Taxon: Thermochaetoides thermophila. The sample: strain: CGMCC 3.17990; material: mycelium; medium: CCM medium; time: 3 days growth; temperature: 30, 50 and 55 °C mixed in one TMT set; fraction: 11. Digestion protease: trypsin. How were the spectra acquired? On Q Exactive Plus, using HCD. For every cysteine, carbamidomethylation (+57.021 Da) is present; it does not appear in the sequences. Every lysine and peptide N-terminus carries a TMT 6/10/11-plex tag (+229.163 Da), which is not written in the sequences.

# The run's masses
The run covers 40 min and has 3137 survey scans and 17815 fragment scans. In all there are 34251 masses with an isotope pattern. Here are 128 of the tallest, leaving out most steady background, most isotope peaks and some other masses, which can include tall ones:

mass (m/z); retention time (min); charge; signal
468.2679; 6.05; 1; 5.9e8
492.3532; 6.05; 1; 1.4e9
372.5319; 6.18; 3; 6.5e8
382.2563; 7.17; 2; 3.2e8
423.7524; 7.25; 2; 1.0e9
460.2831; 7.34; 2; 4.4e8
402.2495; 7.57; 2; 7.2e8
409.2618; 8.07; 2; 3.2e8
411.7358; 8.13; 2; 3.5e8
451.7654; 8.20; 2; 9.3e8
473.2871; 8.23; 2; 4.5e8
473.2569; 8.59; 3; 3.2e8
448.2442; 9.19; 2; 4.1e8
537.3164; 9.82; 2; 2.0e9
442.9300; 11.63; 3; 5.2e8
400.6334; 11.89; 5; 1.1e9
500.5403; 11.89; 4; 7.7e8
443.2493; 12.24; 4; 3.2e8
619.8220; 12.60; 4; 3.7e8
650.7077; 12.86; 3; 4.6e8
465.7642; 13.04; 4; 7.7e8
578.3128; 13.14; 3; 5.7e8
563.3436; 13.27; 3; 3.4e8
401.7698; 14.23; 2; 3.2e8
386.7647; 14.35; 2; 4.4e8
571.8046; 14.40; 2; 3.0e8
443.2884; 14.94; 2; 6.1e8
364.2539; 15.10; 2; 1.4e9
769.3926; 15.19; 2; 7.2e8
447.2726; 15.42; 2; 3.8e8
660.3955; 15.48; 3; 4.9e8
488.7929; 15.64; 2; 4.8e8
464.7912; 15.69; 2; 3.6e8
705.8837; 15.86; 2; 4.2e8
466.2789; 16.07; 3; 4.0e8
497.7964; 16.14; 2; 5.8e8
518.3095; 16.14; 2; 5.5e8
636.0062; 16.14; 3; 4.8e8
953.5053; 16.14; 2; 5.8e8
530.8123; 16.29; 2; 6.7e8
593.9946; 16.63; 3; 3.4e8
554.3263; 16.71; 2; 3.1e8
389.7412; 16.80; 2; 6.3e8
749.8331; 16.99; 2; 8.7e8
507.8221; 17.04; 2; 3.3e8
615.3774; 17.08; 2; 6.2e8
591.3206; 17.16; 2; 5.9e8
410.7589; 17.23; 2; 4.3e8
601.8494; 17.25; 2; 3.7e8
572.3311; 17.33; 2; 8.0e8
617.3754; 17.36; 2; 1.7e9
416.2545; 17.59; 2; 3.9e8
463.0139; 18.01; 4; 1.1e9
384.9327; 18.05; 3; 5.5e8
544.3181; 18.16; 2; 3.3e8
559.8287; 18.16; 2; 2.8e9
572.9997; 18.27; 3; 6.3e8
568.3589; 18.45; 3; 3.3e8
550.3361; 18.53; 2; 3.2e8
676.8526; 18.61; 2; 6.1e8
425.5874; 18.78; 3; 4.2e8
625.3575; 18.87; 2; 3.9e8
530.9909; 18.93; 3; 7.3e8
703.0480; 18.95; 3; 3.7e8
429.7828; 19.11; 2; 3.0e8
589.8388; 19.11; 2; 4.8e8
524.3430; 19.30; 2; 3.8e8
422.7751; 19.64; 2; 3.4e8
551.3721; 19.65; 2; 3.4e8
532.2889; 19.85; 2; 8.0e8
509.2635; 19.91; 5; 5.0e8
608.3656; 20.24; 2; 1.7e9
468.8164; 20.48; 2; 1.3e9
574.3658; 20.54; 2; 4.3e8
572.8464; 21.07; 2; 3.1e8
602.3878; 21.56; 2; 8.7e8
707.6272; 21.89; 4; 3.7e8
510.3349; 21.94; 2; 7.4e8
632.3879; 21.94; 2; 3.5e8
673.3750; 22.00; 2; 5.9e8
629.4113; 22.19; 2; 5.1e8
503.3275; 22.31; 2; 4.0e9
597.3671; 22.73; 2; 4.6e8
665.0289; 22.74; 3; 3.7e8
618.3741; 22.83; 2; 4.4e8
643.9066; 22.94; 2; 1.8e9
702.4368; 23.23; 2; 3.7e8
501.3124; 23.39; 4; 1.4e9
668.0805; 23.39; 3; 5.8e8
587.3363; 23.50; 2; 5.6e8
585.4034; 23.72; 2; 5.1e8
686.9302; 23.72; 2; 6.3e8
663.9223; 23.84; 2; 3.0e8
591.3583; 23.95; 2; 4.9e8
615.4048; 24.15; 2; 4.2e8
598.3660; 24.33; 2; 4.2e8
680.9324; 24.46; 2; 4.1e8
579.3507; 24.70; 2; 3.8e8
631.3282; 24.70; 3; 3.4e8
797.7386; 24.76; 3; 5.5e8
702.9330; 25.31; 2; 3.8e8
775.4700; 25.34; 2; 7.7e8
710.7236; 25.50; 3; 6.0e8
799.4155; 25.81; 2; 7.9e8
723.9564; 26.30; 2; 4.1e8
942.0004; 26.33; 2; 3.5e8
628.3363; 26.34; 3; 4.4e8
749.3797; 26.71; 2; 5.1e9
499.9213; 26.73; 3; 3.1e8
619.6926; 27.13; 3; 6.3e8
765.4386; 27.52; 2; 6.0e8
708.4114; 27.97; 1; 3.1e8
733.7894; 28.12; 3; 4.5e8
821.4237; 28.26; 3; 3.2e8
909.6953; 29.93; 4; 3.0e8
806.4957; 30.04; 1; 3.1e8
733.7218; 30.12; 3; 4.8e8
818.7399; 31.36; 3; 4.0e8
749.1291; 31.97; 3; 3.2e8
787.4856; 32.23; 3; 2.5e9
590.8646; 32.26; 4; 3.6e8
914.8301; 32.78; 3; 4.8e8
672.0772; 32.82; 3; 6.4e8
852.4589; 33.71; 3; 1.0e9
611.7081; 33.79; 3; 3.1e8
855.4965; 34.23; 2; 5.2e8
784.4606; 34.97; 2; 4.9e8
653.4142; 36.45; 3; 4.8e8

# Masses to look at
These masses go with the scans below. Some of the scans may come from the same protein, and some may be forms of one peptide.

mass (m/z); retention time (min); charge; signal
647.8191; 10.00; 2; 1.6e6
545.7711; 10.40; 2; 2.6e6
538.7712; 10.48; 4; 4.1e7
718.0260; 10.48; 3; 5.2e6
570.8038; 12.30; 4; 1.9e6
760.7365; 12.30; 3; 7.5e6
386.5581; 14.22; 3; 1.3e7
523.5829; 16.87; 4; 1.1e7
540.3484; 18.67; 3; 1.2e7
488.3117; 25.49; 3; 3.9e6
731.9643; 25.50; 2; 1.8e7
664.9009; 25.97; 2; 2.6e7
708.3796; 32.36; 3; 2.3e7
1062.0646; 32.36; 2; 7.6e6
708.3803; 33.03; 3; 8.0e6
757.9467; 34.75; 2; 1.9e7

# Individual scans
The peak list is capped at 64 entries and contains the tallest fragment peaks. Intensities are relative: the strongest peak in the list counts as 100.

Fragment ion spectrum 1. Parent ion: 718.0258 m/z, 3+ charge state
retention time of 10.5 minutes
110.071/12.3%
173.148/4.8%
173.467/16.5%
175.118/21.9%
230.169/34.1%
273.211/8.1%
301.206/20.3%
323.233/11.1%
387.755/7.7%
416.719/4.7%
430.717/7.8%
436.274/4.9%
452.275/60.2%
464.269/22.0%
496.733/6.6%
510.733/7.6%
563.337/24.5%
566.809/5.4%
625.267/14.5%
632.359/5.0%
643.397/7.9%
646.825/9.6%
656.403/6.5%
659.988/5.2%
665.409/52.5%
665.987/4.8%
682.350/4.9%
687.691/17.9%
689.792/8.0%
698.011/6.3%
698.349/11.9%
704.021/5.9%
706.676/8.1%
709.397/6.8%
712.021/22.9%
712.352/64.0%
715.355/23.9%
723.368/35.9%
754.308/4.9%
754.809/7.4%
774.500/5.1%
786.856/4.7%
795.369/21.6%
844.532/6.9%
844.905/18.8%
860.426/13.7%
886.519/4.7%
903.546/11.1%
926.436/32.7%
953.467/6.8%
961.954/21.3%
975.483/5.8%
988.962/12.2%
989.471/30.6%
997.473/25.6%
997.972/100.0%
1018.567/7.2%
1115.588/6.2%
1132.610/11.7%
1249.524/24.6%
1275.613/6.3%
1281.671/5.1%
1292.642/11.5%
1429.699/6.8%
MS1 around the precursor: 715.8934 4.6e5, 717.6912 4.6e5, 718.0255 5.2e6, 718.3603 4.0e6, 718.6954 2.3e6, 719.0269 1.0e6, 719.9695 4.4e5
Interpretation: AYVCHCNDEEIKR [confident, 99%]
Source protein: glutamine--tRNA ligase (CTHT_0030930, G0S470, Chaetomium thermophilum)
Fragment annotation: 175.118 -> y1; 323.233 -> y3++; 774.500 -> y4; 387.755 -> y4++; 903.546 -> y5; 452.275 -> y5++; 1018.567 -> y6; 1132.610 -> y7; 566.809 -> y7++; 1292.642 -> y8; 646.825 -> y8++; 1429.699 -> y9; 715.355 -> y9++; 795.369 -> y10++; 844.905 -> y11++; 926.436 -> y12++; 301.206 -> b1; 464.269 -> b2; 563.337 -> b3; 723.368 -> b4; 860.426 -> b5; 430.717 -> b5++; 510.733 -> b6++; 1249.524 -> b8; 625.267 -> b8++; 689.792 -> b9++; 754.308 -> b10++; 989.471 -> b12++; 886.519 -> y5-NH3; 1115.588 -> y7-NH3; 1275.613 -> y8-NH3; 786.856 -> y10-NH3++; 273.211 -> a1; 436.274 -> a2; 712.021 -> p-H2O+++; 712.352 -> p-NH3+++; 110.071 -> immonium H; 230.169 -> intact tag; 754.809 -> b10++ M+1

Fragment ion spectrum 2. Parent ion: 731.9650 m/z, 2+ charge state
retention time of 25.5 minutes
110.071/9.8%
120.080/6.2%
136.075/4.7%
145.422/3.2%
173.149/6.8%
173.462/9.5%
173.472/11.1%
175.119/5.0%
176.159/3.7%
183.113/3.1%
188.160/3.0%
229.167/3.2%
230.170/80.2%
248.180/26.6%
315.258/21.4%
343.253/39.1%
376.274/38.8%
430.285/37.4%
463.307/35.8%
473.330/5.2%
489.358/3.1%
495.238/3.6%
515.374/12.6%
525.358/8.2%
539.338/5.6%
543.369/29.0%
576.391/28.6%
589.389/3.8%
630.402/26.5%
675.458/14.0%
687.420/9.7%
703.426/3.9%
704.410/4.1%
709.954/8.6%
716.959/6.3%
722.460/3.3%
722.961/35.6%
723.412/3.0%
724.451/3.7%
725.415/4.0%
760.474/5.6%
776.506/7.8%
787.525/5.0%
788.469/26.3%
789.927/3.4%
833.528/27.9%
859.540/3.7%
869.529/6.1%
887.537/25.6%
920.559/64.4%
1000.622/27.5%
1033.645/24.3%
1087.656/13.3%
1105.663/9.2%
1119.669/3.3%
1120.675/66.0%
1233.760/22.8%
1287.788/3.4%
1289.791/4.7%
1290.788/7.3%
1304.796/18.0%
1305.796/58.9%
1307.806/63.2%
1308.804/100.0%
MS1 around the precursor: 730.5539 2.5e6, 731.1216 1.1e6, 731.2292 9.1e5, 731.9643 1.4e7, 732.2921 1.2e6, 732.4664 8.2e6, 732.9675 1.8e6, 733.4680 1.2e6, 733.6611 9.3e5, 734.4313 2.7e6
Interpretation: LSISGTVLSK [confident, 99%]
Source protein: glutamine--tRNA ligase (CTHT_0030930, G0S470, Chaetomium thermophilum)
Fragment annotation: 376.274 -> y1; 463.307 -> y2; 576.391 -> y3; 675.458 -> y4; 776.506 -> y5; 833.528 -> y6; 920.559 -> y7; 1033.645 -> y8; 1120.675 -> y9; 343.253 -> b1; 430.285 -> b2; 543.369 -> b3; 630.402 -> b4; 687.420 -> b5; 788.469 -> b6; 887.537 -> b7; 1000.622 -> b8; 1087.656 -> b9; 525.358 -> b3-H2O; 869.529 -> b7-H2O; 315.258 -> a1; 515.374 -> a3; 760.474 -> a6; 859.540 -> a7; 722.961 -> p-H2O++; 230.170 -> intact tag

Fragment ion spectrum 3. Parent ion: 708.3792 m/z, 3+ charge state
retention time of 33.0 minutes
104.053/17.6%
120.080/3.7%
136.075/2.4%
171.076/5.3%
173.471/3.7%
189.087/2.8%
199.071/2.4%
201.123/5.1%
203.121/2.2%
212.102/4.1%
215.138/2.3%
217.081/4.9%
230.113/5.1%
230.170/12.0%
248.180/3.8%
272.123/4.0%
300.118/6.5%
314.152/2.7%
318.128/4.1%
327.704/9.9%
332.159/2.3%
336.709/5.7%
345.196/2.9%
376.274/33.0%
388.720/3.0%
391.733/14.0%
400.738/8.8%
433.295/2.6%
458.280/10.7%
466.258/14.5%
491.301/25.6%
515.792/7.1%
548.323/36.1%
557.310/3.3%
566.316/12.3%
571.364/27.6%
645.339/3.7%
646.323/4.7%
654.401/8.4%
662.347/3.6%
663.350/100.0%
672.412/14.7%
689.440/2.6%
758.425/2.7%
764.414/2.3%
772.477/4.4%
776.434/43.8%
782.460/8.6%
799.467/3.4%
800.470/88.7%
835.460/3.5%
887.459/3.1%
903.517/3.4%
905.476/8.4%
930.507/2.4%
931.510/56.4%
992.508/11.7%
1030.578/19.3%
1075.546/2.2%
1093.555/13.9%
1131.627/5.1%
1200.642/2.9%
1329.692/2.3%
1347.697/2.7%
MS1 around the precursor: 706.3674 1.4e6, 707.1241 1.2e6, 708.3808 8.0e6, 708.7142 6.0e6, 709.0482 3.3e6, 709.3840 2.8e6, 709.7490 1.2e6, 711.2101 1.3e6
Interpretation: DIITQMVTSEIN[Deamidated]GDK [confident, 99%]
Source protein: Large ribosomal subunit protein uL18 (HT_0063640, G0SEG2, Chaetomium thermophilum)
Fragment annotation: 376.274 -> y1; 491.301 -> y2; 548.323 -> y3; 663.350 -> y4; 776.434 -> y5; 388.720 -> y5++; 905.476 -> y6; 992.508 -> y7; 1093.555 -> y8; 345.196 -> b1; 458.280 -> b2; 571.364 -> b3; 672.412 -> b4; 800.470 -> b5; 931.510 -> b6; 1030.578 -> b7; 1131.627 -> b8; 1347.697 -> b10; 645.339 -> y4-H2O; 646.323 -> y4-NH3; 758.425 -> y5-H2O; 887.459 -> y6-H2O; 1075.546 -> y8-H2O; 654.401 -> b4-H2O; 782.460 -> b5-H2O; 1200.642 -> b9-H2O; 1329.692 -> b10-H2O; 772.477 -> a5; 903.517 -> a6; 171.076 -> int TS-H2O; 189.087 -> int TS; 199.071 -> int SE-H2O; 201.123 -> int VT; 212.102 -> int TQ-H2O; 215.138 -> int IT; 217.081 -> int SE; 230.113 -> int TQ; 300.118 -> int TSE-H2O; 318.128 -> int TSE; 104.053 -> immonium M; 230.170 -> intact tag

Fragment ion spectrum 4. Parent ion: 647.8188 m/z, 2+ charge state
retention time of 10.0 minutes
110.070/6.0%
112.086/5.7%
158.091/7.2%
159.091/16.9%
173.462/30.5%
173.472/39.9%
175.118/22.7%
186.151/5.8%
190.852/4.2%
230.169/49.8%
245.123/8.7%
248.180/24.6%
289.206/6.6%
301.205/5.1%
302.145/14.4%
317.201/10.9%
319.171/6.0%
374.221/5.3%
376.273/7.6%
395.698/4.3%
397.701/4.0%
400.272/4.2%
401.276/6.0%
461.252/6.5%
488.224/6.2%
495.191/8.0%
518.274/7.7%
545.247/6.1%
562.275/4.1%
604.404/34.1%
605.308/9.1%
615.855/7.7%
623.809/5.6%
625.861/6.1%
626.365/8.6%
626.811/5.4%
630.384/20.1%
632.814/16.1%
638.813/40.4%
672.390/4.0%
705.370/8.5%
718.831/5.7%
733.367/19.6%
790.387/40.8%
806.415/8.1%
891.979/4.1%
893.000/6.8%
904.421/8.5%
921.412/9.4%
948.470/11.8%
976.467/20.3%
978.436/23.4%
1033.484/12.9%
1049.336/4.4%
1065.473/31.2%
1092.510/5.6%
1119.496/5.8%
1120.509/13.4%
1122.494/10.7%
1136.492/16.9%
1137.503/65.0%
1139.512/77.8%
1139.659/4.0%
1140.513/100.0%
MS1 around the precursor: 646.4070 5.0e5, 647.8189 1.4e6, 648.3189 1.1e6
Interpretation: SGSGSQGWGSR [confident, 99%]
Source protein: Uncharacterized protein (CTHT_0039200, G0S3X3, Chaetomium thermophilum)
Fragment annotation: 175.118 -> y1; 319.171 -> y3; 562.275 -> y5; 921.412 -> y9; 978.436 -> y10; 317.201 -> b1; 374.221 -> b2; 461.252 -> b3; 518.274 -> b4; 605.308 -> b5; 733.367 -> b6; 790.387 -> b7; 976.467 -> b8; 1033.484 -> b9; 1120.509 -> b10; 158.091 -> y1-NH3; 245.123 -> y2-NH3; 302.145 -> y3-NH3; 488.224 -> y4-NH3; 545.247 -> y5-NH3; 289.206 -> a1; 705.370 -> a6; 948.470 -> a8; 638.813 -> p-H2O++; 112.086 -> immonium R-NH3; 159.091 -> immonium W; 230.169 -> intact tag

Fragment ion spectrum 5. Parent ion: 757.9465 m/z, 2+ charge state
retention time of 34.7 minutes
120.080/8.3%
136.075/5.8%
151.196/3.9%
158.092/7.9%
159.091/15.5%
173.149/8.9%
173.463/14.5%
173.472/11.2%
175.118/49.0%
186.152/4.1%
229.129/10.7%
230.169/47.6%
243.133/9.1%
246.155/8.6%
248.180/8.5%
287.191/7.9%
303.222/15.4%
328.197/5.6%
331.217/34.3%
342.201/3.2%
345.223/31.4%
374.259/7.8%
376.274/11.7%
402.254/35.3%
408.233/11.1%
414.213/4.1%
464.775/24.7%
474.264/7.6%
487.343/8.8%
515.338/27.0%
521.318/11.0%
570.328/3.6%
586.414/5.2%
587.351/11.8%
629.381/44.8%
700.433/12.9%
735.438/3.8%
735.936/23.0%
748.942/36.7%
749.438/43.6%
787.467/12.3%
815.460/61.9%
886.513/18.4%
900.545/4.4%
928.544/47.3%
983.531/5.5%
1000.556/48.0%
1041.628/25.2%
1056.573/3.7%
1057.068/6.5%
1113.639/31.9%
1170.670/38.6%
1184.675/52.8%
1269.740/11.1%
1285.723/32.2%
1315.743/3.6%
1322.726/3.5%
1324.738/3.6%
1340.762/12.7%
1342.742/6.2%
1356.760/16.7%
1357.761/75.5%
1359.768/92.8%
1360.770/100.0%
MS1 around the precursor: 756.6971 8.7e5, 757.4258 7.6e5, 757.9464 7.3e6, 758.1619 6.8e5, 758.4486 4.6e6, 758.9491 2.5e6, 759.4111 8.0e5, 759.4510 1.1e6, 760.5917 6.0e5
Interpretation: TAINWILEVAR [confident, 99%]
Source protein: Small ribosomal subunit protein uS7m (CTHT_0042390, G0SAI3, Chaetomium thermophilum)
Fragment annotation: 175.118 -> y1; 246.155 -> y2; 345.223 -> y3; 474.264 -> y4; 587.351 -> y5; 700.433 -> y6; 886.513 -> y7; 1000.556 -> y8; 1113.639 -> y9; 1184.675 -> y10; 331.217 -> b1; 402.254 -> b2; 515.338 -> b3; 629.381 -> b4; 815.460 -> b5; 928.544 -> b6; 1041.628 -> b7; 1170.670 -> b8; 1269.740 -> b9; 158.092 -> y1-NH3; 229.129 -> y2-NH3; 328.197 -> y3-NH3; 570.328 -> y5-NH3; 983.531 -> y8-NH3; 303.222 -> a1; 374.259 -> a2; 487.343 -> a3; 787.467 -> a5; 900.545 -> a6; 748.942 -> p-H2O++; 749.438 -> p-NH3++; 243.133 -> int LE; 342.201 -> int LEV; 414.213 -> int INW; 159.091 -> immonium W; 230.169 -> intact tag

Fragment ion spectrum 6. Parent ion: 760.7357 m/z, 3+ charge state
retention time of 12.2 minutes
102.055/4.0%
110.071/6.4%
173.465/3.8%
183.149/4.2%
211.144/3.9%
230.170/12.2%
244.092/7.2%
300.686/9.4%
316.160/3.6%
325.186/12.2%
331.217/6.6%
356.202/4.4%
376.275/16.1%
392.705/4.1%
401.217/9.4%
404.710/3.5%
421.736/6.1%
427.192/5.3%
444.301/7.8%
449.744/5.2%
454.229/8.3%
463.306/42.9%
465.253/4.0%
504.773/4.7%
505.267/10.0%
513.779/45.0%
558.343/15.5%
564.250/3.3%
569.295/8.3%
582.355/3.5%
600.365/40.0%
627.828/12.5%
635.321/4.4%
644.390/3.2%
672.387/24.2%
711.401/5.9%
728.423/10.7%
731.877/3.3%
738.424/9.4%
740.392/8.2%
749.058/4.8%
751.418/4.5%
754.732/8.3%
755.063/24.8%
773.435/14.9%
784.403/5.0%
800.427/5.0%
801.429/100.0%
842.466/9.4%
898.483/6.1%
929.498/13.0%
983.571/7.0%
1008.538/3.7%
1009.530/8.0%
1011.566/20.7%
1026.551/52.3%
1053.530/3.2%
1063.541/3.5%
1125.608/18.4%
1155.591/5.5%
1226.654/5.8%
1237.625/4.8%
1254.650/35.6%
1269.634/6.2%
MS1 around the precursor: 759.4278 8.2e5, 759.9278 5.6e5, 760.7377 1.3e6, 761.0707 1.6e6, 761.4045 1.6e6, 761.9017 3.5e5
Interpretation: TLNNEPLNEPSNQHSK [confident, 99%]
Source protein: Putative pab1-binding protein (CTHT_0061050, G0SF74, Chaetomium thermophilum)
Fragment annotation: 376.275 -> y1; 463.306 -> y2; 600.365 -> y3; 300.686 -> y3++; 728.423 -> y4; 842.466 -> y5; 421.736 -> y5++; 929.498 -> y6; 465.253 -> y6++; 1026.551 -> y7; 513.779 -> y7++; 1155.591 -> y8; 1269.634 -> y9; 635.321 -> y9++; 740.392 -> y11++; 331.217 -> b1; 444.301 -> b2; 558.343 -> b3; 672.387 -> b4; 801.429 -> b5; 898.483 -> b6; 1011.566 -> b7; 1125.608 -> b8; 1254.650 -> b9; 582.355 -> y3-H2O; 711.401 -> y4-NH3; 356.202 -> y4-NH3++; 1008.538 -> y7-H2O; 1009.530 -> y7-NH3; 504.773 -> y7-H2O++; 505.267 -> y7-NH3++; 569.295 -> y8-H2O++; 731.877 -> y11-NH3++; 784.403 -> b5-NH3; 1237.625 -> b9-NH3; 644.390 -> a4; 773.435 -> a5; 983.571 -> a7; 1226.654 -> a9; 754.732 -> p-H2O+++; 755.063 -> p-NH3+++; 183.149 -> int PL-CO; 211.144 -> int PL; 244.092 -> int NE; 325.186 -> int PLN; 427.192 -> int PSNQ; 454.229 -> int NEPL; 564.250 -> int PSNQH; 102.055 -> immonium E; 110.071 -> immonium H; 230.170 -> intact tag

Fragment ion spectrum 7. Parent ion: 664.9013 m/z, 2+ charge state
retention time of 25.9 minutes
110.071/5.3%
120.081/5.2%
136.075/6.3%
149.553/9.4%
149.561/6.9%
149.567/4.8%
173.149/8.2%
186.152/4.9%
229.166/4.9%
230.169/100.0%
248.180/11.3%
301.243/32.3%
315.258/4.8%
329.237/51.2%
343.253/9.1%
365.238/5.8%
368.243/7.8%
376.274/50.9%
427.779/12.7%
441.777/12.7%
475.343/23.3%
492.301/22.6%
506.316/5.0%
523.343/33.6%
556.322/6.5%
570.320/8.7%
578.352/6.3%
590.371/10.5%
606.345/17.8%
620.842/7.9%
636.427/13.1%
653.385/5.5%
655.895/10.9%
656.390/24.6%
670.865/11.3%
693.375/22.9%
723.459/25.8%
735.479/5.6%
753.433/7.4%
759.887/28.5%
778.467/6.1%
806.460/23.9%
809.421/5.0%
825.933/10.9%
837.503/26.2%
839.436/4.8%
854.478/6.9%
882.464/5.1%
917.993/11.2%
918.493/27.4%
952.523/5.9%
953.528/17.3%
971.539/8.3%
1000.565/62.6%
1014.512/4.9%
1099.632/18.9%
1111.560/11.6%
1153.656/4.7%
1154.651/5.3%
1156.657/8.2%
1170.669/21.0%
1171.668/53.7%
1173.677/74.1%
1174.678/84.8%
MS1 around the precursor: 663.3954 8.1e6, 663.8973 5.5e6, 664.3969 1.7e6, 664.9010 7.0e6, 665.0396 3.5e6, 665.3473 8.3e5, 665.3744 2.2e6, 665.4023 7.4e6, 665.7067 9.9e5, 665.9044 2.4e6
Interpretation: VYNSLFK [confident, 99%]
Source protein: glutamine--tRNA ligase (CTHT_0030930, G0S470, Chaetomium thermophilum)
Fragment annotation: 376.274 -> y1; 523.343 -> y2; 636.427 -> y3; 723.459 -> y4; 837.503 -> y5; 1000.565 -> y6; 329.237 -> b1; 492.301 -> b2; 606.345 -> b3; 693.375 -> b4; 806.460 -> b5; 953.528 -> b6; 506.316 -> y2-NH3; 301.243 -> a1; 578.352 -> a3; 778.467 -> a5; 655.895 -> p-H2O++; 656.390 -> p-NH3++; 120.081 -> immonium F; 136.075 -> immonium Y; 230.169 -> intact tag

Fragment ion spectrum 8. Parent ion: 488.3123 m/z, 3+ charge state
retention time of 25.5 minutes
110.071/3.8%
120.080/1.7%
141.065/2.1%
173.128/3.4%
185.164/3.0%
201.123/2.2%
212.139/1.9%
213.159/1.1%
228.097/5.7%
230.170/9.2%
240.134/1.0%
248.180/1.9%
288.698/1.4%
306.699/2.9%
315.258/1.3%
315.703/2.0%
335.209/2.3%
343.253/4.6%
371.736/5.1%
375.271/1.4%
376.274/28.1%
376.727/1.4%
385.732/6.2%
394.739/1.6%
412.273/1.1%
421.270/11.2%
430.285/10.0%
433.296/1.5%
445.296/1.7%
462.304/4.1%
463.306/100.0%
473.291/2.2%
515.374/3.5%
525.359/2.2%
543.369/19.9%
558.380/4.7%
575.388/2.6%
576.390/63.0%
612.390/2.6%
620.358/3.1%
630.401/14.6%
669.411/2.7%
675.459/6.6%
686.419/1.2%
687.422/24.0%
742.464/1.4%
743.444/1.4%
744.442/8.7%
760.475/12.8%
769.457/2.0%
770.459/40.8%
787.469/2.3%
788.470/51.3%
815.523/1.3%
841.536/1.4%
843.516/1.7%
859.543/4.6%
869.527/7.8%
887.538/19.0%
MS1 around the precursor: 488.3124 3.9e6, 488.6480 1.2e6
Same neutral mass as scan 2, in a different charge state and at about the same time. The peaks in common include that scan's b4, b5, b6, b7, y1, y2, y3 and y4.
Interpretation: LSISGTVLSK [confident, 99%]
Source protein: glutamine--tRNA ligase (CTHT_0030930, G0S470, Chaetomium thermophilum)
Fragment annotation: 376.274 -> y1; 463.306 -> y2; 576.390 -> y3; 288.698 -> y3++; 675.459 -> y4; 343.253 -> b1; 430.285 -> b2; 543.369 -> b3; 630.401 -> b4; 687.422 -> b5; 788.470 -> b6; 887.538 -> b7; 445.296 -> y2-H2O; 558.380 -> y3-H2O; 815.523 -> y6-H2O; 412.273 -> b2-H2O; 525.359 -> b3-H2O; 612.390 -> b4-H2O; 669.411 -> b5-H2O; 770.459 -> b6-H2O; 869.527 -> b7-H2O; 315.258 -> a1; 515.374 -> a3; 760.475 -> a6; 859.543 -> a7; 173.128 -> int SI-CO; 185.164 -> int VL-CO; 201.123 -> int SI; 213.159 -> int VL; 230.170 -> intact tag

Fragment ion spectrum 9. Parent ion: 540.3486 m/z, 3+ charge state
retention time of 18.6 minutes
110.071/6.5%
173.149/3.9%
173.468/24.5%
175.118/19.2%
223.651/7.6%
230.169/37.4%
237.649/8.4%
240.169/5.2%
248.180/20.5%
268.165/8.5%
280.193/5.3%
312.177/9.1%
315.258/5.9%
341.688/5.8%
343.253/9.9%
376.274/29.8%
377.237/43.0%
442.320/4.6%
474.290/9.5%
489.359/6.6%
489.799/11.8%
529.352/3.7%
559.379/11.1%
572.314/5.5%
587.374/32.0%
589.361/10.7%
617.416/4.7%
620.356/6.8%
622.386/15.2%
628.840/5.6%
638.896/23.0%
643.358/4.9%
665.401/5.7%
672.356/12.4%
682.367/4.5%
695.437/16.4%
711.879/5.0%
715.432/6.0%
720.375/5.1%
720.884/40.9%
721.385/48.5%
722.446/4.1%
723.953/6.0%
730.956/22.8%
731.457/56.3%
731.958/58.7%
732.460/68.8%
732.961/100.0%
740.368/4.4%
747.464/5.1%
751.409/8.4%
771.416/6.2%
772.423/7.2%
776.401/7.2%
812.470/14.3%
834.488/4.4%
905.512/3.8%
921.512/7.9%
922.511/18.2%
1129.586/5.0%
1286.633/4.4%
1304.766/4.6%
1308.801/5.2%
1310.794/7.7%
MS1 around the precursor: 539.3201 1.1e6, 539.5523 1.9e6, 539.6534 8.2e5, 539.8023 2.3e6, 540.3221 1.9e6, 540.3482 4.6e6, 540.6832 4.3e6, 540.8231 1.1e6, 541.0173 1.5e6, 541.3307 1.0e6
Interpretation: IVSLKEDK [probable, 90%]
Source protein: glutamine--tRNA ligase (CTHT_0030930, G0S470, Chaetomium thermophilum)
Fragment annotation: 376.274 -> y1; 589.361 -> y6++; 638.896 -> y7++; 343.253 -> b1; 442.320 -> b2; 529.352 -> b3; 622.386 -> b7++; 315.258 -> a1; 230.169 -> intact tag

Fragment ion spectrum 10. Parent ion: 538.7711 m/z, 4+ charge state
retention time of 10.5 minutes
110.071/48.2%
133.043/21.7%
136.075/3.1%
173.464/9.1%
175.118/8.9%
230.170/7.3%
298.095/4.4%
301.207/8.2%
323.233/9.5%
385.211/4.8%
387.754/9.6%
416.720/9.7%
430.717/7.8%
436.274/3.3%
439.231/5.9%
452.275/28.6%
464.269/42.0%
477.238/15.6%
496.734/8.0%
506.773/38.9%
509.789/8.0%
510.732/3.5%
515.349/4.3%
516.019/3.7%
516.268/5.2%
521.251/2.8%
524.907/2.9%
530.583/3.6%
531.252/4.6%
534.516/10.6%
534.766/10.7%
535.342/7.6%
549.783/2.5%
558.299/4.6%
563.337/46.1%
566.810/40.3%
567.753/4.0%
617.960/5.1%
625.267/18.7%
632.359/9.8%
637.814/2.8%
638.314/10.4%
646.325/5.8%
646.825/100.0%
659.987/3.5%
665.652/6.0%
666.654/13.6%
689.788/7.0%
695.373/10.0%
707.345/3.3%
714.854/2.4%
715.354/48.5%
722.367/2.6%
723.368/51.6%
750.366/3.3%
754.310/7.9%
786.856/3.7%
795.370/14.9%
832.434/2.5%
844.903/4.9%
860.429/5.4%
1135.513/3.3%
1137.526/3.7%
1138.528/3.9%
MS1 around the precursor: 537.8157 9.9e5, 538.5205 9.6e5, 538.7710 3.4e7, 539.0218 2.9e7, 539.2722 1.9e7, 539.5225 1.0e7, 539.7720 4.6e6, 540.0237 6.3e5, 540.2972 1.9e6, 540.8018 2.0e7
Same neutral mass as scan 1, in a different charge state and at about the same time. The peaks in common include scan 1's y3++, y4++, y5++, y7++, y8++, y9++, y10++ and y11++.
Interpretation: AYVCHCNDEEIKR [confident, 99%]
Source protein: glutamine--tRNA ligase (CTHT_0030930, G0S470, Chaetomium thermophilum)
Fragment annotation: 175.118 -> y1; 323.233 -> y3++; 387.754 -> y4++; 452.275 -> y5++; 509.789 -> y6++; 566.810 -> y7++; 646.825 -> y8++; 715.354 -> y9++; 477.238 -> y9+++; 795.370 -> y10++; 530.583 -> y10+++; 844.903 -> y11++; 617.960 -> y12+++; 301.207 -> b1; 464.269 -> b2; 563.337 -> b3; 723.368 -> b4; 860.429 -> b5; 430.717 -> b5++; 510.732 -> b6++; 567.753 -> b7++; 625.267 -> b8++; 689.788 -> b9++; 754.310 -> b10++; 659.987 -> b12+++; 515.349 -> y2-NH3; 558.299 -> y7-NH3++; 637.814 -> y8-H2O++; 638.314 -> y8-NH3++; 786.856 -> y10-NH3++; 436.274 -> a2; 535.342 -> a3; 695.373 -> a4; 832.434 -> a5; 534.516 -> p-NH3++++; 298.095 -> int CH; 110.071 -> immonium H; 133.043 -> immonium C(cam); 136.075 -> immonium Y; 230.170 -> intact tag; 534.766 -> p-NH3++++ M+1

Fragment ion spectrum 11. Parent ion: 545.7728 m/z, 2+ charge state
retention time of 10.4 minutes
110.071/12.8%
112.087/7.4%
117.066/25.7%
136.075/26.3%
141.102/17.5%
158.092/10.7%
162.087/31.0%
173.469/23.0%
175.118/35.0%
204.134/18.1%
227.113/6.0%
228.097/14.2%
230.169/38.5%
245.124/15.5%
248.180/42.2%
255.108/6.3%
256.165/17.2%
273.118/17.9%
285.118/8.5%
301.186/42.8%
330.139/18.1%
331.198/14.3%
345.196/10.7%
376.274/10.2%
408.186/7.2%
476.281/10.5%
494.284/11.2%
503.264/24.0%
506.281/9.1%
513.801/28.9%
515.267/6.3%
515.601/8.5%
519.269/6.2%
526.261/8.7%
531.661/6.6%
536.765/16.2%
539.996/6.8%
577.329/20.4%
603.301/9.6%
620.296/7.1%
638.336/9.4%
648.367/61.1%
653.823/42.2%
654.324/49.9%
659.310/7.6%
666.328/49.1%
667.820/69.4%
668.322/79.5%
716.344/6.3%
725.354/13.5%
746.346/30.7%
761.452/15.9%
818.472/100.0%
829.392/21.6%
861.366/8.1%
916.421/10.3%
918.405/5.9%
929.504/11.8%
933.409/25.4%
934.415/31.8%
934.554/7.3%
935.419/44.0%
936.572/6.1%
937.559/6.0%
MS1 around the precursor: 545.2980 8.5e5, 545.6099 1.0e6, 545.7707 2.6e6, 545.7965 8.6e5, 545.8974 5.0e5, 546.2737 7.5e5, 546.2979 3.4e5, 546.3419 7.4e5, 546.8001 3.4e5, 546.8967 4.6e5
Interpretation: N[Deamidated]SAYYSR [confident, 99%]
Source protein: Large ribosomal subunit protein uL18 (HT_0063640, G0SEG2, Chaetomium thermophilum)
Fragment annotation: 175.118 -> y1; 659.310 -> y5; 746.346 -> y6; 345.196 -> b1; 503.264 -> b3; 666.328 -> b4; 829.392 -> b5; 916.421 -> b6; 158.092 -> y1-NH3; 245.124 -> y2-NH3; 408.186 -> y3-NH3; 638.336 -> a4; 536.765 -> p-H2O++; 112.087 -> immonium R-NH3; 136.075 -> immonium Y; 230.169 -> intact tag

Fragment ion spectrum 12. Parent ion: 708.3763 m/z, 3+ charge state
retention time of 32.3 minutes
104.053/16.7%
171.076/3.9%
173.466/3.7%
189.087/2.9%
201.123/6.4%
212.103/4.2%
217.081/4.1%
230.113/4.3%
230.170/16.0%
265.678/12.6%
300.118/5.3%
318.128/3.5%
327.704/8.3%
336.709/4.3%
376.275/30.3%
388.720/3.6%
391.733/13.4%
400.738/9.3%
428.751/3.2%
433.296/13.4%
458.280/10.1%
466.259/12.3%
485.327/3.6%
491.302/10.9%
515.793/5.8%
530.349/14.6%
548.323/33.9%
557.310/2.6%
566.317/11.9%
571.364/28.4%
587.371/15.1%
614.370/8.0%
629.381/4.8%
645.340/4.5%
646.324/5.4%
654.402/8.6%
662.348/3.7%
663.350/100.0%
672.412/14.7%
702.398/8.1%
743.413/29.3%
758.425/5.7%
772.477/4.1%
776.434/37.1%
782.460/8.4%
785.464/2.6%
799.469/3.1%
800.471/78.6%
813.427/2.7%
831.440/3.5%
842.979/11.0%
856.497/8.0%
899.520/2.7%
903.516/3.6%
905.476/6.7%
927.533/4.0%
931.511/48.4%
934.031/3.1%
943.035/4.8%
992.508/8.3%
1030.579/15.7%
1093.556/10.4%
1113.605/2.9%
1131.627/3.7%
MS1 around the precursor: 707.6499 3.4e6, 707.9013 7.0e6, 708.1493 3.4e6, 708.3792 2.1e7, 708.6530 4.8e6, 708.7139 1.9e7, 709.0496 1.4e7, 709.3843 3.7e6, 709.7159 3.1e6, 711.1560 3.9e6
Same precursor as scan 3. Shared peaks include that scan's y2, y3, y4, y5, y5++, y6, y7 and y8.
Interpretation: DIITQMVTSEIN[Deamidated]GDK [probable, 90%]
Source protein: Large ribosomal subunit protein uL18 (HT_0063640, G0SEG2, Chaetomium thermophilum)
Fragment annotation: 376.275 -> y1; 491.302 -> y2; 548.323 -> y3; 663.350 -> y4; 776.434 -> y5; 388.720 -> y5++; 905.476 -> y6; 992.508 -> y7; 1093.556 -> y8; 458.280 -> b2; 571.364 -> b3; 672.412 -> b4; 800.471 -> b5; 931.511 -> b6; 1030.579 -> b7; 1131.627 -> b8; 645.340 -> y4-H2O; 646.324 -> y4-NH3; 758.425 -> y5-H2O; 654.402 -> b4-H2O; 782.460 -> b5-H2O; 772.477 -> a5; 903.516 -> a6; 171.076 -> int TS-H2O; 189.087 -> int TS; 201.123 -> int VT; 212.103 -> int TQ-H2O; 217.081 -> int SE; 230.113 -> int TQ; 300.118 -> int TSE-H2O; 318.128 -> int TSE; 104.053 -> immonium M; 230.170 -> intact tag

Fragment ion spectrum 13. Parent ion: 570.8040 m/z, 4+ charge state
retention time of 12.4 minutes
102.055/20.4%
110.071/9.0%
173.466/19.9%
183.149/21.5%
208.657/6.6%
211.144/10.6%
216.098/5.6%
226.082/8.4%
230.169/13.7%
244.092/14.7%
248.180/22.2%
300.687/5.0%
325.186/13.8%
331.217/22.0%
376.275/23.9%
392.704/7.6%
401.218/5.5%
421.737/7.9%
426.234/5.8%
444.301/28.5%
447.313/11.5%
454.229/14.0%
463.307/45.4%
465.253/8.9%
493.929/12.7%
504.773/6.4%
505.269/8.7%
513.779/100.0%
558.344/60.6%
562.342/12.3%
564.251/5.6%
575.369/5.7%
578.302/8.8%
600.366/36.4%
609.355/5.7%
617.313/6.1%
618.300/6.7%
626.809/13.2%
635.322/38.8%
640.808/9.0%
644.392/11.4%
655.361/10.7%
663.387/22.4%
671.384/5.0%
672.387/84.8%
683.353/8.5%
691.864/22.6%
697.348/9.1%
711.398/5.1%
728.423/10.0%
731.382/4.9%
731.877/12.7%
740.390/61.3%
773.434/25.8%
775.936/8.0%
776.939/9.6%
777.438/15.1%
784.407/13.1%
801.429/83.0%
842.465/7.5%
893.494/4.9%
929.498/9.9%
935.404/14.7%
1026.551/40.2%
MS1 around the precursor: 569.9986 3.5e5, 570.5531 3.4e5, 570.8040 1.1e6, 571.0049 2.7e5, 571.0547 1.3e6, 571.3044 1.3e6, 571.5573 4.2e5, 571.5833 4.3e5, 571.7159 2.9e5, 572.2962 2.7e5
The same neutral mass as scan 6, at another charge and at about the same time. Shared peaks include scan 6's y5, y5++, y6, y6++, y7, y7++, y9++ and y11++.
Interpretation: TLNNEPLNEPSNQHSK [confident, 99%]
Source protein: Putative pab1-binding protein (CTHT_0061050, G0SF74, Chaetomium thermophilum)
Fragment annotation: 376.275 -> y1; 463.307 -> y2; 600.366 -> y3; 300.687 -> y3++; 728.423 -> y4; 842.465 -> y5; 421.737 -> y5++; 929.498 -> y6; 465.253 -> y6++; 1026.551 -> y7; 513.779 -> y7++; 578.302 -> y8++; 635.322 -> y9++; 691.864 -> y10++; 740.390 -> y11++; 493.929 -> y11+++; 331.217 -> b1; 444.301 -> b2; 558.344 -> b3; 672.387 -> b4; 801.429 -> b5; 711.398 -> y4-NH3; 504.773 -> y7-H2O++; 505.269 -> y7-NH3++; 626.809 -> y9-NH3++; 683.353 -> y10-NH3++; 731.382 -> y11-H2O++; 731.877 -> y11-NH3++; 655.361 -> b4-NH3; 784.407 -> b5-NH3; 644.392 -> a4; 773.434 -> a5; 183.149 -> int PL-CO; 211.144 -> int PL; 216.098 -> int NE-CO; 226.082 -> int NE-H2O; 244.092 -> int NE; 325.186 -> int PLN; 454.229 -> int NEPL; 564.251 -> int PSNQH; 102.055 -> immonium E; 110.071 -> immonium H; 230.169 -> intact tag

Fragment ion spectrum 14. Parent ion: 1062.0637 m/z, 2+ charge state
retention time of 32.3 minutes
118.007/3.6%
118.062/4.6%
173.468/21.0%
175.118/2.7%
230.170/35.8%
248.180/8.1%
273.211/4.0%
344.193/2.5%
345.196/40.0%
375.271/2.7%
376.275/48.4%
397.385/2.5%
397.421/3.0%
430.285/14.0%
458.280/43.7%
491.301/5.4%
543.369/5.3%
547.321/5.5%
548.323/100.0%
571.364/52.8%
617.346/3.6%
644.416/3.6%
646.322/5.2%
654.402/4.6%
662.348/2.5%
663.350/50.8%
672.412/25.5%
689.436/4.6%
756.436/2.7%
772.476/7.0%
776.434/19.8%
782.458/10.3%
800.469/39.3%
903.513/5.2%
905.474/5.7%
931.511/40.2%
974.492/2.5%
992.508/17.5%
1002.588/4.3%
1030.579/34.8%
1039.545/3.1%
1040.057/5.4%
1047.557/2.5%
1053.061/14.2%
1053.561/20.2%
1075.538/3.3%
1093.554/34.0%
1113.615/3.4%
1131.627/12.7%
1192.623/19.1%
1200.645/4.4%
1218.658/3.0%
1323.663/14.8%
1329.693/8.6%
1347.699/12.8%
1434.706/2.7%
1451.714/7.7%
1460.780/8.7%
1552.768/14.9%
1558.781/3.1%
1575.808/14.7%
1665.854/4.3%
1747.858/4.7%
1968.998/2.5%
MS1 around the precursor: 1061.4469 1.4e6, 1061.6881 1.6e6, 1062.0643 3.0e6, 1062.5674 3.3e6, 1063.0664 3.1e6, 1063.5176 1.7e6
Same neutral mass as scan 3, in a different charge state. Shared peaks include that scan's y1, y2, y3, y4, y5, y6, y7 and y8.
Interpretation: DIITQMVTSEIN[Deamidated]GDK [confident, 99%]
Source protein: Large ribosomal subunit protein uL18 (HT_0063640, G0SEG2, Chaetomium thermophilum)
Fragment annotation: 376.275 -> y1; 491.301 -> y2; 548.323 -> y3; 663.350 -> y4; 776.434 -> y5; 905.474 -> y6; 992.508 -> y7; 1093.554 -> y8; 1192.623 -> y9; 1323.663 -> y10; 1451.714 -> y11; 1552.768 -> y12; 1665.854 -> y13; 345.196 -> b1; 458.280 -> b2; 571.364 -> b3; 672.412 -> b4; 800.469 -> b5; 931.511 -> b6; 1030.579 -> b7; 1131.627 -> b8; 1218.658 -> b9; 1347.699 -> b10; 1460.780 -> b11; 1575.808 -> b12; 1747.858 -> b14; 646.322 -> y4-NH3; 974.492 -> y7-H2O; 1075.538 -> y8-H2O; 1434.706 -> y11-NH3; 654.402 -> b4-H2O; 782.458 -> b5-H2O; 1113.615 -> b8-H2O; 1200.645 -> b9-H2O; 1329.693 -> b10-H2O; 1558.781 -> b12-NH3; 430.285 -> a2; 543.369 -> a3; 644.416 -> a4; 772.476 -> a5; 903.513 -> a6; 1002.588 -> a7; 1053.061 -> p-H2O++; 1053.561 -> p-NH3++; 230.170 -> intact tag

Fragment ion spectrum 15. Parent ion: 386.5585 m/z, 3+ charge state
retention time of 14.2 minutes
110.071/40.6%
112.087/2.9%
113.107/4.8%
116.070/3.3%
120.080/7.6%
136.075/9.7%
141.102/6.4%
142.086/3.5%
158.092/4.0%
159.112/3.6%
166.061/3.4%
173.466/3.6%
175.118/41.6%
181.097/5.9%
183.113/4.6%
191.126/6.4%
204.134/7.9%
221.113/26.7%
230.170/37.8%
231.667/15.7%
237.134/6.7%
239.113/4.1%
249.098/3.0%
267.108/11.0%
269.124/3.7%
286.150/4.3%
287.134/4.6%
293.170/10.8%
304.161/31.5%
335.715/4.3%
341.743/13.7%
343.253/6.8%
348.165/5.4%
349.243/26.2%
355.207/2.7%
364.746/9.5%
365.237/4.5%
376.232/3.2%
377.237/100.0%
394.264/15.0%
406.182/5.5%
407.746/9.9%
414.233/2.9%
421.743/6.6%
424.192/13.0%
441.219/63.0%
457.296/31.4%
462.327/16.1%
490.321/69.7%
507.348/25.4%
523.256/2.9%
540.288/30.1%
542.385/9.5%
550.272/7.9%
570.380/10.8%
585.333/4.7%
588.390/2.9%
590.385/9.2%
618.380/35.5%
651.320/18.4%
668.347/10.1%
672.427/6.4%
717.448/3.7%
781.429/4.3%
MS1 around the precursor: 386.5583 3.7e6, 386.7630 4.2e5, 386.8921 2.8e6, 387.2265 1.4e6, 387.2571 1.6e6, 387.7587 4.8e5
Interpretation: FIQVHER [confident, 99%]
Source protein: Importin N-terminal domain-containing protein (CTHT_0022490, G0S4E1, Chaetomium thermophilum)
Fragment annotation: 175.118 -> y1; 304.161 -> y2; 441.219 -> y3; 221.113 -> y3++; 540.288 -> y4; 668.347 -> y5; 781.429 -> y6; 377.237 -> b1; 490.321 -> b2; 618.380 -> b3; 717.448 -> b4; 158.092 -> y1-NH3; 286.150 -> y2-H2O; 287.134 -> y2-NH3; 424.192 -> y3-NH3; 523.256 -> y4-NH3; 651.320 -> y5-NH3; 349.243 -> a1; 462.327 -> a2; 590.385 -> a3; 237.134 -> int VH; 239.113 -> int HE-CO; 249.098 -> int HE-H2O; 267.108 -> int HE; 110.071 -> immonium H; 112.087 -> immonium R-NH3; 120.080 -> immonium F; 230.170 -> intact tag

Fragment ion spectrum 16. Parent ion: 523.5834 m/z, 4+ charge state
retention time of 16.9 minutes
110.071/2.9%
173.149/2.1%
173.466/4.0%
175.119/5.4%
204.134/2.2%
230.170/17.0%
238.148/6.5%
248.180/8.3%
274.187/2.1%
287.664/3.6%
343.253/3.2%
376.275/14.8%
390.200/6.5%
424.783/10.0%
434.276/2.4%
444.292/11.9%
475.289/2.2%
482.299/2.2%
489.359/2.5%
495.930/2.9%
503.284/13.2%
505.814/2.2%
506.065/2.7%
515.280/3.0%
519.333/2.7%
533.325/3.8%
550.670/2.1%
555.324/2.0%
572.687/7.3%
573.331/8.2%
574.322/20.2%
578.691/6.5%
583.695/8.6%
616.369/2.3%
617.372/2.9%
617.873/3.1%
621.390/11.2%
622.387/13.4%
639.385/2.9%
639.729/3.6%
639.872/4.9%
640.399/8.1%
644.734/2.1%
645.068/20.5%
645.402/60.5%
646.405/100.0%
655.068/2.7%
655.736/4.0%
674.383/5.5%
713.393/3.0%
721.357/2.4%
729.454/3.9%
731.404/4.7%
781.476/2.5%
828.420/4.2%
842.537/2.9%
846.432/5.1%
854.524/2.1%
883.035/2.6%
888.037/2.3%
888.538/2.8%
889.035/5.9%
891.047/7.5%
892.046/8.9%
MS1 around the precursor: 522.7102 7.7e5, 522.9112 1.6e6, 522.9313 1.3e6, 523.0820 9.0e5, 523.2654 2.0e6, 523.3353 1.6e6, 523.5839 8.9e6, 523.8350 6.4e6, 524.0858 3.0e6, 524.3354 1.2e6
Compared with scan 9, this peptide measures about 472.28 Da heavier. Shared peaks include scan 9's b1, b7++ and y1.
Interpretation: IVSLKEDKDK [probable, 90%]
Source protein: glutamine--tRNA ligase (CTHT_0030930, G0S470, Chaetomium thermophilum)
Fragment annotation: 376.275 -> y1; 424.783 -> y3++; 482.299 -> y4++; 550.670 -> y8+++; 583.695 -> y9+++; 343.253 -> b1; 622.387 -> b7++; 572.687 -> b9+++; 230.170 -> intact tag

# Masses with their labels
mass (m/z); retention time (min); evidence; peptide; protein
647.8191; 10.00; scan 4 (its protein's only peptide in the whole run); SGSGSQGWGSR; Uncharacterized protein (G0S3X3) (rests on one peptide)
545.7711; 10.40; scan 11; N[Deamidated]SAYYSR; HT_0063640
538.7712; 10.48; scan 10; AYVCHCNDEEIKR; glutamine--tRNA ligase (G0S470)
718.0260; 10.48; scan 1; AYVCHCNDEEIKR; glutamine--tRNA ligase (G0S470)
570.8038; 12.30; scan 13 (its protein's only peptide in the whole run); TLNNEPLNEPSNQHSK; Putative pab1-binding protein (G0SF74) (rests on one peptide)
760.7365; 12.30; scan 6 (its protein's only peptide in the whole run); TLNNEPLNEPSNQHSK; Putative pab1-binding protein (G0SF74) (rests on one peptide)
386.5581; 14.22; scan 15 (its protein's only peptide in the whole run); FIQVHER; Importin N-terminal domain-containing protein (G0S4E1) (rests on one peptide)
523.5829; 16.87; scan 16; IVSLKEDKDK; glutamine--tRNA ligase (G0S470)
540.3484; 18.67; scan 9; IVSLKEDK; glutamine--tRNA ligase (G0S470)
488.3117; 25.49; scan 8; LSISGTVLSK; glutamine--tRNA ligase (G0S470)
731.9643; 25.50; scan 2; LSISGTVLSK; glutamine--tRNA ligase (G0S470)
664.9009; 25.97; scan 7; VYNSLFK; glutamine--tRNA ligase (G0S470)
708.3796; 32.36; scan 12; DIITQMVTSEIN[Deamidated]GDK; HT_0063640
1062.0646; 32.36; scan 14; DIITQMVTSEIN[Deamidated]GDK; HT_0063640
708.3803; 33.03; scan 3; DIITQMVTSEIN[Deamidated]GDK; HT_0063640
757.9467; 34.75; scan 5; TAINWILEVAR; Small ribosomal subunit protein uS7m (G0SAI3)

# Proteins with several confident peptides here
- Scans 1, 2, 7, 8, 9, 10 and 16: 5 peptides of glutamine--tRNA ligase (CTHT_0030930, G0S470, Chaetomium thermophilum). These scans cover residues 204-216, 347-356, 555-561 and 645-654 of its 655 residues.
- Scans 3, 11, 12 and 14: 2 peptides of Large ribosomal subunit protein uL18 (HT_0063640, G0SEG2, Chaetomium thermophilum). These scans cover residues 9-15 and 59-73 of its 304 residues.